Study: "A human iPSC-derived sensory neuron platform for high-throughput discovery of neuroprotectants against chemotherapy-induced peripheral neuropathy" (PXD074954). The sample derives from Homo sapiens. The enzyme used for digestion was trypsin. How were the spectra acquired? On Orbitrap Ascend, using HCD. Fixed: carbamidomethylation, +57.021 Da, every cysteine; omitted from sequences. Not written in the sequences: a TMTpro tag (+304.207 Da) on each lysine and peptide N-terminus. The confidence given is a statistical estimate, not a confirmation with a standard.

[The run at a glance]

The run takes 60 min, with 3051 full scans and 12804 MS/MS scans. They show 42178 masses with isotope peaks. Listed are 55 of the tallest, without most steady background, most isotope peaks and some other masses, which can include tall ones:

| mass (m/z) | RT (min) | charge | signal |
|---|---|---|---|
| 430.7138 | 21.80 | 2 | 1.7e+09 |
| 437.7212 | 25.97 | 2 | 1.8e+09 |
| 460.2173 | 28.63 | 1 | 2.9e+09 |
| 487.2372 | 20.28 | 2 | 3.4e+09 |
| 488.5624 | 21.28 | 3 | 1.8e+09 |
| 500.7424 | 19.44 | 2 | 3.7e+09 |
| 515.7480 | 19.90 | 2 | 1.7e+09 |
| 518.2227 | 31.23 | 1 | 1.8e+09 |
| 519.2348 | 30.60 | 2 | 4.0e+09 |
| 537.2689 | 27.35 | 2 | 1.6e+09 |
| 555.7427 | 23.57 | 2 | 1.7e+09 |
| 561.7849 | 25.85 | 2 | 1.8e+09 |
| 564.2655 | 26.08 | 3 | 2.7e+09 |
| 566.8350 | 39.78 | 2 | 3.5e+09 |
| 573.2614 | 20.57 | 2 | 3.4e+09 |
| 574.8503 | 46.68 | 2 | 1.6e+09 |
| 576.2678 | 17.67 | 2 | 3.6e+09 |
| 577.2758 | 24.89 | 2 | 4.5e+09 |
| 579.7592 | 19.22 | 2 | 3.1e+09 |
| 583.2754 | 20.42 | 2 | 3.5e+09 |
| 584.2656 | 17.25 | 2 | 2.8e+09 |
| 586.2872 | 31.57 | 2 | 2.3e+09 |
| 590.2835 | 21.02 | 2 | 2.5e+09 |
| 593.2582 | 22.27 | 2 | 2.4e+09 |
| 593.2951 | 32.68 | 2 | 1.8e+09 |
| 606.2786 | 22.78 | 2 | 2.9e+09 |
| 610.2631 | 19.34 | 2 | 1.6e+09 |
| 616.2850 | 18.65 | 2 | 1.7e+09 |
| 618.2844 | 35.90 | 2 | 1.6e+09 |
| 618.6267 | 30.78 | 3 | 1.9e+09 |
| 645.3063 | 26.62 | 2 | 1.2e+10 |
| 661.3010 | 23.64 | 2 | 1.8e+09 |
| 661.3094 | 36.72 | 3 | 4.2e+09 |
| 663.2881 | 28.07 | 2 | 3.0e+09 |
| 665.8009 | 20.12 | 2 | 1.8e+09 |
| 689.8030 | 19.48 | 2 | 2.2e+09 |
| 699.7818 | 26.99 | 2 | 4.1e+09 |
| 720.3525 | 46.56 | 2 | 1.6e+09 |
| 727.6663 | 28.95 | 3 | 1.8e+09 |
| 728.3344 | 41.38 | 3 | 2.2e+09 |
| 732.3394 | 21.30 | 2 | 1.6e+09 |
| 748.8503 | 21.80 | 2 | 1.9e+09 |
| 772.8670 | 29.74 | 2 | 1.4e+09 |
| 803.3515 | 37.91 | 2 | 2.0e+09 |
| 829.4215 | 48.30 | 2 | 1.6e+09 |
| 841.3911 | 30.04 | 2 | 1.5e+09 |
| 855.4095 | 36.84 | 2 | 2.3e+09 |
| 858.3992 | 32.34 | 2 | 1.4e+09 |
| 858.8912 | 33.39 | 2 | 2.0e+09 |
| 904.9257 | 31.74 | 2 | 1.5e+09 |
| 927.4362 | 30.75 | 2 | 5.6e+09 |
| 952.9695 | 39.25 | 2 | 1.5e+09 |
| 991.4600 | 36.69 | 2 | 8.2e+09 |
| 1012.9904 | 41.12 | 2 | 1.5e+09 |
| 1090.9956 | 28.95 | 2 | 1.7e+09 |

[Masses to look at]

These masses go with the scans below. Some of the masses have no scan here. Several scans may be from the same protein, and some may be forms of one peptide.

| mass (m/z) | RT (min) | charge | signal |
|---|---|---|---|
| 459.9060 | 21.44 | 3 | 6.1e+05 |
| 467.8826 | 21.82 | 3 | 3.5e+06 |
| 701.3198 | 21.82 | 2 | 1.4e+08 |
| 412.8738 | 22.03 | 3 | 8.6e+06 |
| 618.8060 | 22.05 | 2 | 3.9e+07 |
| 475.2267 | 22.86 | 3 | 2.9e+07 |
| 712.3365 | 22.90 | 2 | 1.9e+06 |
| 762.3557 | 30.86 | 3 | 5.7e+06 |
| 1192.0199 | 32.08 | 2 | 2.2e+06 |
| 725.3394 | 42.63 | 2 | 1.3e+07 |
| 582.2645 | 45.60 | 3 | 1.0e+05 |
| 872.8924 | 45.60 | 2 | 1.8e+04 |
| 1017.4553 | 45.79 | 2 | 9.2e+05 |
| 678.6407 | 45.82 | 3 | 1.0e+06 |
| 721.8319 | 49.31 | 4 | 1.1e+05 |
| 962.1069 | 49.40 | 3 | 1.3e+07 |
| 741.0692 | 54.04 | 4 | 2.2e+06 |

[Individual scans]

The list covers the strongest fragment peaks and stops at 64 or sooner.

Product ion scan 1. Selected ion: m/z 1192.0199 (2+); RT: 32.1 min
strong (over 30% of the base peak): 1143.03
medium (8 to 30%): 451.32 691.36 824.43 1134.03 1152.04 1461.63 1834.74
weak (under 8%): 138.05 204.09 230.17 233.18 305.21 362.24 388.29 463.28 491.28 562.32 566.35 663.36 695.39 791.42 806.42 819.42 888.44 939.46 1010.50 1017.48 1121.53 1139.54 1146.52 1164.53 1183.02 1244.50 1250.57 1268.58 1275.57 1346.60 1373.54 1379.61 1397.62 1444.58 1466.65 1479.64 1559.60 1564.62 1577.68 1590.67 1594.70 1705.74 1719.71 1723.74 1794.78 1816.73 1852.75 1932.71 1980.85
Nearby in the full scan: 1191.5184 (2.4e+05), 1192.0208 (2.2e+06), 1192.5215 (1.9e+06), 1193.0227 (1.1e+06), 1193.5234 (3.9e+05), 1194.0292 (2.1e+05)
Top hit: GEAEQS[+79.9663]EEEADEEDK
Conf.: almost certain
Not ruled out: none in contention
From: Microtubule-associated protein 1B (MAP1B, P46821)
Fragment assignments: 305.21 = cleaved tag | 362.24 = b1 | 451.32 = y1 | 463.28 = a2 | 491.28 = b2 | 562.32 = b3 | 566.35 = y2 | 663.36 = a4 | 691.36 = b4 | 695.39 = y3 | 791.42 = a5 | 806.42 = y4-H2O | 819.42 = b5 | 824.43 = y4 | 888.44 = b6-H3PO4 | 939.46 = y5 | 1010.50 = y6 | 1017.48 = b7-H3PO4 | 1121.53 = y7-H2O | 1139.54 = y7 | 1143.03 = precursor-H3PO4^2+ | 1146.52 = b8-H3PO4 | 1183.02 = precursor-H2O^2+ | 1244.50 = b8 | 1250.57 = y8-H2O | 1268.58 = y8 | 1275.57 = b9-H3PO4 | 1346.60 = b10-H3PO4 | 1373.54 = b9 | 1379.61 = y9-H2O | 1397.62 = y9 | 1444.58 = b10 | 1461.63 = b11-H3PO4 | 1466.65 = y10-H3PO4 | 1559.60 = b11 | 1564.62 = y10 | 1590.67 = b12-H3PO4 | 1594.70 = y11-H3PO4 | 1719.71 = b13-H3PO4 | 1723.74 = y12-H3PO4 | 1794.78 = y13-H3PO4 | 1834.74 = b14-H3PO4 | 1932.71 = b14

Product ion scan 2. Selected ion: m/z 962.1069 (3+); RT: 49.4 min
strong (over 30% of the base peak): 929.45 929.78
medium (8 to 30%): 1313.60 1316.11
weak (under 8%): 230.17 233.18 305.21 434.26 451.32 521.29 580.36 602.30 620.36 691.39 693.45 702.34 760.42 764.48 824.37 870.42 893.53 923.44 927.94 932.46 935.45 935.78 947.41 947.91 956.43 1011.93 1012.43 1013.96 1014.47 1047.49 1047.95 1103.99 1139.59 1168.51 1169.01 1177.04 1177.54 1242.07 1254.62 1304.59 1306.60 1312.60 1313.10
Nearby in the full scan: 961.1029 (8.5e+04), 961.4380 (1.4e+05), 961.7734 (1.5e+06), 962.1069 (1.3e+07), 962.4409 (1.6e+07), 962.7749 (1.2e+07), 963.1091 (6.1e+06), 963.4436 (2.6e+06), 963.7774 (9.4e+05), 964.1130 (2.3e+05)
Top hit: ESVAS[+79.9663]GDDRAEEDMDEAIEK
Conf.: almost certain
Not ruled out: none in contention
From: Microtubule-associated protein 1B (MAP1B, P46821)
Fragment assignments: 305.21 = cleaved tag | 434.26 = b1 | 451.32 = y1 | 521.29 = b2 | 580.36 = y2 | 602.30 = b9-H3PO4^2+ | 620.36 = b3 | 691.39 = b4 | 693.45 = y3 | 702.34 = b11-H3PO4^2+ | 760.42 = b5-H3PO4 | 764.48 = y4 | 824.37 = b13-H3PO4^2+ | 870.42 = y12^2+ | 893.53 = y5 | 927.94 = y13^2+ | 929.45 = precursor-H3PO4^3+ | 929.78 = precursor-H3PO4^3+ isotope | 932.46 = b7-H3PO4 | 947.41 = b15-H3PO4^2+ | 947.91 = b15-H3PO4^2+ isotope | 956.43 = precursor-NH3^3+ | 1011.93 = b16-H3PO4^2+ | 1012.43 = b7-H2O | 1013.96 = y15^2+ | 1014.47 = y15^2+ isotope | 1047.49 = b8-H3PO4 | 1103.99 = b18-H3PO4^2+ | 1139.59 = y7 | 1168.51 = b19-H3PO4^2+ | 1169.01 = b19-H3PO4^2+ isotope | 1177.04 = y19-H3PO4^2+ | 1254.62 = y8

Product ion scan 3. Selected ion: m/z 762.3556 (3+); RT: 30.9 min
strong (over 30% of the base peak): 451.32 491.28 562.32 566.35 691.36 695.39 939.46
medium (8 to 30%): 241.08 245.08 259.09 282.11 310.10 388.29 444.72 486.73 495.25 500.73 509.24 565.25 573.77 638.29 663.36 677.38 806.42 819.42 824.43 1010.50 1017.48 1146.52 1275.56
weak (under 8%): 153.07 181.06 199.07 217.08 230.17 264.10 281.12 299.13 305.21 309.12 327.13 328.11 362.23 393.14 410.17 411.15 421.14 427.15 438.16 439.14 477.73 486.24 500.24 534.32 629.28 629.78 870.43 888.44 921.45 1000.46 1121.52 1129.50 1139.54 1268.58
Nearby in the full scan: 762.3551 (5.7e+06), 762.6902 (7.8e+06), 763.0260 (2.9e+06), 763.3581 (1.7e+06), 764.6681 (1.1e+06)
Relative to scan 1, the neutral mass is about 97.98 Da lighter. Shared peaks include scan 1's y1, y2, y3, y4, y5, y6, y7 and y8. Moved by the same mass: scan 1's b8 to 1146.52, b9 to 1275.56.
Top hit: GEAEQS[-18.0106]EEEADEEDK
Conf.: highly likely
Not ruled out: none in contention
From: Microtubule-associated protein 1B (MAP1B, P46821)
Fragment assignments: 181.06 = int. S[-18.0106]E-H2O | 199.07 = int. S[-18.0106]E | 217.08 = int. DE-CO | 241.08 = int. EE-H2O | 245.08 = int. DE | 259.09 = int. EE | 305.21 = cleaved tag | 309.12 = int. EQS[-18.0106]-H2O | 310.10 = int. S[-18.0106]EE-H2O | 327.13 = int. EQS[-18.0106] | 328.11 = int. S[-18.0106]EE | 362.23 = b1 | 451.32 = y1 | 491.28 = b2 | 534.32 = a3 | 562.32 = b3 | 566.35 = y2 | 663.36 = a4 | 677.38 = y3-H2O | 691.36 = b4 | 695.39 = y3 | 806.42 = y4-H2O | 819.42 = b5 | 824.43 = y4 | 870.43 = b6-H2O | 888.44 = b6 | 921.45 = y5-H2O | 939.46 = y5 | 1000.46 = b7-NH3 | 1010.50 = y6 | 1017.48 = b7 | 1121.52 = y7-H2O | 1129.50 = b8-NH3 | 1139.54 = y7 | 1146.52 = b8 | 1268.58 = y8 | 1275.56 = b9

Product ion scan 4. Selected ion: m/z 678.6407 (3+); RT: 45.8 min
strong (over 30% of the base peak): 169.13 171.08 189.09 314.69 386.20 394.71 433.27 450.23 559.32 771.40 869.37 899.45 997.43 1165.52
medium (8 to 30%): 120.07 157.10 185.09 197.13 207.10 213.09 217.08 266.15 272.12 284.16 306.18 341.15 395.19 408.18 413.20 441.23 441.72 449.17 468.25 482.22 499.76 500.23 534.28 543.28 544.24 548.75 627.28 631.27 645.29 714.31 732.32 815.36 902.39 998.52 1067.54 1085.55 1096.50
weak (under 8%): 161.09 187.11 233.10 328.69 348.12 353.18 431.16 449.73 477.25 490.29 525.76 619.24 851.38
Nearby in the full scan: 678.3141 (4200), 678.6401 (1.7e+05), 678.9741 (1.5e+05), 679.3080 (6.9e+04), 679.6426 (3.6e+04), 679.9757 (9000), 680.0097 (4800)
Top hit: QGS[+79.9663]PDQVSPVSEMTST
Conf.: almost certain
Not ruled out: none in contention
From: Microtubule-associated protein 1B (MAP1B, P46821)
Fragment assignments: 120.07 = y1 | 189.09 = y2-H2O | 207.10 = y2 | 266.15 = int. VSP-H2O | 284.16 = int. VSP | 341.15 = int. PDQ | 348.12 = int. SEM | 413.20 = int. PVSE | 433.27 = b1 | 449.17 = int. SEMT | 490.29 = b2 | 544.24 = int. PVSEM | 559.32 = b3-H3PO4 | 645.29 = int. PVSEMT | 771.40 = b5-H3PO4 | 851.38 = y8 | 869.37 = b5 | 899.45 = b6-H3PO4 | 997.43 = b6 | 998.52 = b7-H3PO4 | 1085.55 = b8-H3PO4 | 1096.50 = b7

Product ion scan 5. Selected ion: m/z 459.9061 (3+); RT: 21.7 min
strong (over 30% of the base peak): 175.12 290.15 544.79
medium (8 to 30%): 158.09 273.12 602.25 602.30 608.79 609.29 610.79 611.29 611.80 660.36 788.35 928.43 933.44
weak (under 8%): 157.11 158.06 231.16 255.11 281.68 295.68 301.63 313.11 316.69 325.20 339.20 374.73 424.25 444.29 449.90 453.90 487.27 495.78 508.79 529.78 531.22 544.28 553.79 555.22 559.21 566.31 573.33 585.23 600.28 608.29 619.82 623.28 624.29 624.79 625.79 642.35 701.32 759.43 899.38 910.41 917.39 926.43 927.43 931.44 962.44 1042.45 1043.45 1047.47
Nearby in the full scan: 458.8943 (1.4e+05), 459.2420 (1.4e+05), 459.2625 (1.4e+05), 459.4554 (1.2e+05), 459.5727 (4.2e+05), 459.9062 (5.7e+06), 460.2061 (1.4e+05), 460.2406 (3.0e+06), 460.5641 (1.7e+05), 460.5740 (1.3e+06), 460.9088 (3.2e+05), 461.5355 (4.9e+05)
Top hit: RESVAS[-18.0106]GDDR
Conf.: highly likely
Not ruled out: none in contention
From: Microtubule-associated protein 1B (MAP1B, P46821)
Fragment assignments: 157.11 = y1-H2O | 158.09 = y1-NH3 | 175.12 = y1 | 231.16 = b1^2+ | 273.12 = y2-NH3 | 290.15 = y2 | 295.68 = b2^2+ | 301.63 = y6^2+ | 313.11 = int. AS[-18.0106]GD | 339.20 = b3^2+ | 424.25 = b5^2+ | 453.90 = precursor-H2O^3+ | 487.27 = b7^2+ | 531.22 = y5 | 544.79 = b8^2+ | 573.33 = b2-NH3 | 585.23 = y6-NH3 | 602.25 = y6 | 602.30 = b9^2+ | 660.36 = b3-NH3 | 701.32 = y7 | 759.43 = b4-NH3 | 788.35 = y8 | 899.38 = y9-H2O | 917.39 = y9

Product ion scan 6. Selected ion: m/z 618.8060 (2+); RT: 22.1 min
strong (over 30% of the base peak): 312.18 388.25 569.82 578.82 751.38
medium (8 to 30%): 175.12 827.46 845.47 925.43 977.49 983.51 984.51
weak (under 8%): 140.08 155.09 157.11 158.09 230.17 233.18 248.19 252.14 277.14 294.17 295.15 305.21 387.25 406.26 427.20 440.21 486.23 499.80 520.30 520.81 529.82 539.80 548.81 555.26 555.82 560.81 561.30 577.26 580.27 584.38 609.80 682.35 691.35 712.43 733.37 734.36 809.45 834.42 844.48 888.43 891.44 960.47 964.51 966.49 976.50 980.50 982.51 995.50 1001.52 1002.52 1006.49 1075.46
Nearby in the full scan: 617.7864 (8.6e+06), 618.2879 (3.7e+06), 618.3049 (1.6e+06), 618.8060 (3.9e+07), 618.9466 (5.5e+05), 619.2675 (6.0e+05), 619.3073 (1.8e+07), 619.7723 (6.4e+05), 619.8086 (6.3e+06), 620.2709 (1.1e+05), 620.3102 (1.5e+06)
Top hit: T[+79.9663]PVQDHR
Conf.: almost certain
Not ruled out: none in contention
From: Microtubule-associated protein 1B (MAP1B, P46821)
Fragment assignments: 157.11 = y1-H2O | 158.09 = y1-NH3 | 175.12 = y1 | 294.17 = y2-H2O | 295.15 = y2-NH3 | 305.21 = cleaved tag | 312.18 = y2 | 427.20 = y3 | 440.21 = int. PVQD | 486.23 = b1 | 555.26 = y4 | 569.82 = precursor-H3PO4^2+ | 584.38 = b3-H3PO4 | 609.80 = precursor-H2O^2+ | 682.35 = b3 | 712.43 = b4-H3PO4 | 733.37 = y6-H2O | 734.36 = y6-NH3 | 751.38 = y6 | 827.46 = b5-H3PO4 | 925.43 = b5 | 964.51 = b6-H3PO4

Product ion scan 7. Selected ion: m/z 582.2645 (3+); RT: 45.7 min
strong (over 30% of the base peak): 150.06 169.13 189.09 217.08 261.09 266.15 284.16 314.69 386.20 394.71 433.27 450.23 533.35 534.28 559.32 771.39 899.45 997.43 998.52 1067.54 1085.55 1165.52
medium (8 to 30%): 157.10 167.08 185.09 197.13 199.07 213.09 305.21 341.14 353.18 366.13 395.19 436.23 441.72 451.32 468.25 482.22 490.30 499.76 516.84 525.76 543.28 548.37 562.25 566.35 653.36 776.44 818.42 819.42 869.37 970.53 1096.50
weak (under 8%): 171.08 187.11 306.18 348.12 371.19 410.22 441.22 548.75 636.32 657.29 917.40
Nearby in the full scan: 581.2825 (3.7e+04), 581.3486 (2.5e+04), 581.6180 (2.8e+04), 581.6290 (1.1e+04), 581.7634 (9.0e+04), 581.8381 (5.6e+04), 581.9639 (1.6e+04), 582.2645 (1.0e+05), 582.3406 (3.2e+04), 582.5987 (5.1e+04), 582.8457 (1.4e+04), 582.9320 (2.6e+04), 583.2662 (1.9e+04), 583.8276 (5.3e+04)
Compared with scan 4, this peptide measures about 289.13 Da lighter. Recurring here: that scan's b1, b2, b5, b6 and b7. Moved by the same mass: that scan's y8 to 562.25 (y5 here).
Top hit: QGS[+79.9663]PDQVSPVSEM
Conf.: almost certain
Not ruled out: none in contention
From: Microtubule-associated protein 1B (MAP1B, P46821)
Fragment assignments: 150.06 = y1 | 261.09 = y2-H2O | 266.15 = int. VSP-H2O | 284.16 = int. VSP | 305.21 = cleaved tag | 341.14 = int. PDQ | 348.12 = y3-H2O | 366.13 = y3 | 371.19 = int. SPVS | 433.27 = b1 | 490.30 = b2 | 559.32 = b3-H3PO4 | 562.25 = y5 | 657.29 = b3 | 771.39 = b5-H3PO4 | 869.37 = b5 | 899.45 = b6-H3PO4 | 997.43 = b6 | 998.52 = b7-H3PO4 | 1085.55 = b8-H3PO4 | 1096.50 = b7 | 1165.52 = b8-H2O

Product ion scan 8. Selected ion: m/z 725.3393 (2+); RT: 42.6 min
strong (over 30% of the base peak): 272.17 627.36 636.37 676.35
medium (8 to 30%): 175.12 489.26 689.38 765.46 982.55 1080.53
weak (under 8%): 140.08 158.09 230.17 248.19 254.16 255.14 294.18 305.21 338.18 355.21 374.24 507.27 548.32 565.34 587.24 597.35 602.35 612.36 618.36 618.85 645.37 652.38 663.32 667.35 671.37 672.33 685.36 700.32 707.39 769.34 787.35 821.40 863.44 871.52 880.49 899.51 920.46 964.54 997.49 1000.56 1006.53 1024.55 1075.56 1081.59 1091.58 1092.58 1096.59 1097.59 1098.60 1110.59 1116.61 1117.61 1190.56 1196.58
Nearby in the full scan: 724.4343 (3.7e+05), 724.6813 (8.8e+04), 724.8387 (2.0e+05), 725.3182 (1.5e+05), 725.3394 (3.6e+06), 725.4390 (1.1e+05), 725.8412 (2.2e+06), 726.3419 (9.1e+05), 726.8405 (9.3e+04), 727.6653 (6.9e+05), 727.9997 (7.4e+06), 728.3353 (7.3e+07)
Top hit: S[+79.9663]DISPLT[+79.9663]PR
Conf.: almost certain
Not ruled out: none in contention
From: Microtubule-associated protein 1B (MAP1B, P46821)
Fragment assignments: 158.09 = y1-NH3 | 175.12 = y1 | 254.16 = y2-H2O | 255.14 = y2-NH3 | 272.17 = y2 | 305.21 = cleaved tag | 355.21 = y3-H3PO4 | 489.26 = b2-H3PO4 | 565.34 = y5-H3PO4 | 587.24 = b2 | 602.35 = b3-H3PO4 | 652.38 = y6-H3PO4 | 663.32 = y5 | 672.33 = a3 | 676.35 = precursor-H3PO4^2+ | 689.38 = b4-H3PO4 | 700.32 = b3 | 765.46 = y7-H3PO4 | 769.34 = b4-H2O | 787.35 = b4 | 863.44 = y7 | 880.49 = y8-H3PO4 | 899.51 = b6-H3PO4 | 997.49 = b6 | 1080.53 = b7-H3PO4

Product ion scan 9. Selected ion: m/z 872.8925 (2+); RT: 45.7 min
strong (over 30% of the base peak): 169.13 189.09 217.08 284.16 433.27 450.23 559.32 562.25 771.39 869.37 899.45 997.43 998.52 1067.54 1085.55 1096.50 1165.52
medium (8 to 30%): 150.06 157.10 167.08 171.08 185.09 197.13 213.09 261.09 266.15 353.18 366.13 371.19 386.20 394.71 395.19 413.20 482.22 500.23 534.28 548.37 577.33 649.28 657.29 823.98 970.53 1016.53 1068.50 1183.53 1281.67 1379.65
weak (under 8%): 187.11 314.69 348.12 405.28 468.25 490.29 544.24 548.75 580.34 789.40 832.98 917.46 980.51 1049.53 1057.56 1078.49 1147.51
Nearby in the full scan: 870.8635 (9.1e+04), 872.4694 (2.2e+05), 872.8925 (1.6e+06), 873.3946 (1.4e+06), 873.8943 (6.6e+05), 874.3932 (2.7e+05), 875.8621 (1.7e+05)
The same neutral mass as scan 7, in a different charge state and at about the same time. Recurring here: that scan's b2, b3, b5, b6, b7, y1, y3 and y5.
Top hit: QGS[+79.9663]PDQVSPVSEM
Conf.: almost certain
Not ruled out: none in contention
From: Microtubule-associated protein 1B (MAP1B, P46821)
Fragment assignments: 150.06 = y1 | 157.10 = int. SP-CO | 167.08 = int. SP-H2O | 169.13 = int. PV-CO | 185.09 = int. SP | 187.11 = int. VS | 189.09 = int. SE-CO | 197.13 = int. PV | 213.09 = int. PD | 217.08 = int. SE | 261.09 = y2-H2O | 266.15 = int. VSP-H2O | 284.16 = int. VSP | 348.12 = y3-H2O | 366.13 = y3 | 371.19 = int. SPVS | 405.28 = a1 | 413.20 = int. PVSE | 433.27 = b1 | 490.29 = b2 | 544.24 = y5-H2O | 559.32 = b3-H3PO4 | 562.25 = y5 | 649.28 = y6 | 657.29 = b3 | 771.39 = b5-H3PO4 | 869.37 = b5 | 899.45 = b6-H3PO4 | 997.43 = b6 | 998.52 = b7-H3PO4 | 1068.50 = a7 | 1078.49 = b7-H2O | 1085.55 = b8-H3PO4 | 1096.50 = b7 | 1165.52 = b8-H2O | 1183.53 = b8 | 1281.67 = b10-H3PO4 | 1379.65 = b10

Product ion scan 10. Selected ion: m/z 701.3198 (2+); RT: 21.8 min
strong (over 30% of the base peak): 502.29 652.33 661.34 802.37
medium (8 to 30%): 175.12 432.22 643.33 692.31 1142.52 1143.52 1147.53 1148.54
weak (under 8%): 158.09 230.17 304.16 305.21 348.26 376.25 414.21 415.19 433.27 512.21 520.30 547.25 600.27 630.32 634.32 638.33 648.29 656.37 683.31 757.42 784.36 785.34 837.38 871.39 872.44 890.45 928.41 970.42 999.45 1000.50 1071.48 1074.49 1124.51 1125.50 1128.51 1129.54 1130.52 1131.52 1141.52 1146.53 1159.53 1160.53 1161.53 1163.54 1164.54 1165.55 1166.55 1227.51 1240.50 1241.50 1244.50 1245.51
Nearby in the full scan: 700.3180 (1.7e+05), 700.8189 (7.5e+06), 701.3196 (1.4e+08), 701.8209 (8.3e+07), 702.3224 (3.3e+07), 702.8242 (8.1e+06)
Top hit: AGS[+79.9663]PGTDQER
Conf.: almost certain
Not ruled out: none in contention
From: Lebercilin (LCA5, Q86VQ0)
Fragment assignments: 158.09 = y1-NH3 | 175.12 = y1 | 304.16 = y2 | 305.21 = cleaved tag | 348.26 = a1 | 376.25 = b1 | 414.21 = y3-H2O | 415.19 = y3-NH3 | 432.22 = y3 | 433.27 = b2 | 502.29 = b3-H3PO4 | 547.25 = y4 | 600.27 = b3 | 648.29 = y5 | 652.33 = precursor-H3PO4^2+ | 656.37 = b5-H3PO4 | 692.31 = precursor-H2O^2+ | 757.42 = b6-H3PO4 | 784.36 = y7-H2O | 785.34 = y7-NH3 | 802.37 = y7 | 837.38 = b6-H2O | 871.39 = y8-H3PO4 | 872.44 = b7-H3PO4 | 928.41 = y9-H3PO4 | 970.42 = b7 | 1000.50 = b8-H3PO4 | 1129.54 = b9-H3PO4 | 1227.51 = b9

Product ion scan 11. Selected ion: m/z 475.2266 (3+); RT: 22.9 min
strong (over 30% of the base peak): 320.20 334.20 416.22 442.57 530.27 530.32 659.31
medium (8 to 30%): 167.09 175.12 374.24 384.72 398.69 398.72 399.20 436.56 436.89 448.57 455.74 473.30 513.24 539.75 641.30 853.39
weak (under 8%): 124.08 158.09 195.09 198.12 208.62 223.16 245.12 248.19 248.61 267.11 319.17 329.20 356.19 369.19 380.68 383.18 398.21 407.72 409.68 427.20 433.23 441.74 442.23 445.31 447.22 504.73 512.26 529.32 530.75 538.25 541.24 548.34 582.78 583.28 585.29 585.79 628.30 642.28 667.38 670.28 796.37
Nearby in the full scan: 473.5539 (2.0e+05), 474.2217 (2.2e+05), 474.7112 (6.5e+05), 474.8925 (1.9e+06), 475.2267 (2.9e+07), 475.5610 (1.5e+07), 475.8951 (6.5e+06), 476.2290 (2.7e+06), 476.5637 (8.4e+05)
Top hit: S[+79.9663]VGHENPGSR
Conf.: almost certain
Not ruled out: none in contention
From: Myeloid leukemia factor 1 (MLF1, P58340)
Fragment assignments: 158.09 = y1-NH3 | 167.09 = int. GH-CO | 175.12 = y1 | 195.09 = int. GH | 208.62 = y4^2+ | 245.12 = y2-NH3 | 267.11 = int. HE | 319.17 = y3 | 334.20 = b4-H3PO4^2+ | 383.18 = b4^2+ | 398.21 = y4-H2O | 398.69 = y7^2+ | 398.72 = b5-H3PO4^2+ | 399.20 = y4-NH3 | 416.22 = y4 | 427.20 = y8^2+ | 442.57 = precursor-H3PO4^3+ | 455.74 = b6-H3PO4^2+ | 473.30 = b2-H3PO4 | 504.73 = b6^2+ | 512.26 = y5-H2O | 513.24 = y5-NH3 | 530.27 = y5 | 530.32 = b3-H3PO4 | 628.30 = b3 | 641.30 = y6-H2O | 642.28 = y6-NH3 | 659.31 = y6 | 667.38 = b4-H3PO4 | 796.37 = y7 | 853.39 = y8

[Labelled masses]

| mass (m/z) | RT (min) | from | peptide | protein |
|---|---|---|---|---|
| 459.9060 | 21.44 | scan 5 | RESVAS[-18.0106]GDDR | MAP1B |
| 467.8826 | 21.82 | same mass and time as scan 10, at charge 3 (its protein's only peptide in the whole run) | AGS[+79.9663]PGTDQER | LCA5 (rests on one peptide) |
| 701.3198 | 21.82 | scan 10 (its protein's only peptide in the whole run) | AGS[+79.9663]PGTDQER | LCA5 (rests on one peptide) |
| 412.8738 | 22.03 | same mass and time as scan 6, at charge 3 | T[+79.9663]PVQDHR | MAP1B |
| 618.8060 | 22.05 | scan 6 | T[+79.9663]PVQDHR | MAP1B |
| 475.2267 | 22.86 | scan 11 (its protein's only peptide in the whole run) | S[+79.9663]VGHENPGSR | MLF1 (rests on one peptide) |
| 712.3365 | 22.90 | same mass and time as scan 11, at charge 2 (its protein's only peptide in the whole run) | S[+79.9663]VGHENPGSR | MLF1 (rests on one peptide) |
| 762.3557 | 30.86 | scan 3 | GEAEQS[-18.0106]EEEADEEDK | MAP1B |
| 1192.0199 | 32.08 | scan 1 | GEAEQS[+79.9663]EEEADEEDK | MAP1B |
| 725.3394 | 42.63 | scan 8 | S[+79.9663]DISPLT[+79.9663]PR | MAP1B |
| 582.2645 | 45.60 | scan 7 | QGS[+79.9663]PDQVSPVSEM | MAP1B |
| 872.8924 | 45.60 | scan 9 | QGS[+79.9663]PDQVSPVSEM | MAP1B |
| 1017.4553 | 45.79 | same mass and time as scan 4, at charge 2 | QGS[+79.9663]PDQVSPVSEMTST | MAP1B |
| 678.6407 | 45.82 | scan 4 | QGS[+79.9663]PDQVSPVSEMTST | MAP1B |
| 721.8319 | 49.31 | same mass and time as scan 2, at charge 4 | ESVAS[+79.9663]GDDRAEEDMDEAIEK | MAP1B |
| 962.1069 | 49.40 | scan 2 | ESVAS[+79.9663]GDDRAEEDMDEAIEK | MAP1B |
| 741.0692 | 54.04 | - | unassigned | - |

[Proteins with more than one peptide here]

- Scans 1, 2, 3, 4, 5, 6, 7, 8 and 9: 7 peptides of Microtubule-associated protein 1B (MAP1B, P46821). These scans cover residues 990-1025, 1436-1451, 1633-1639 and 1782-1790 of its 2468 residues.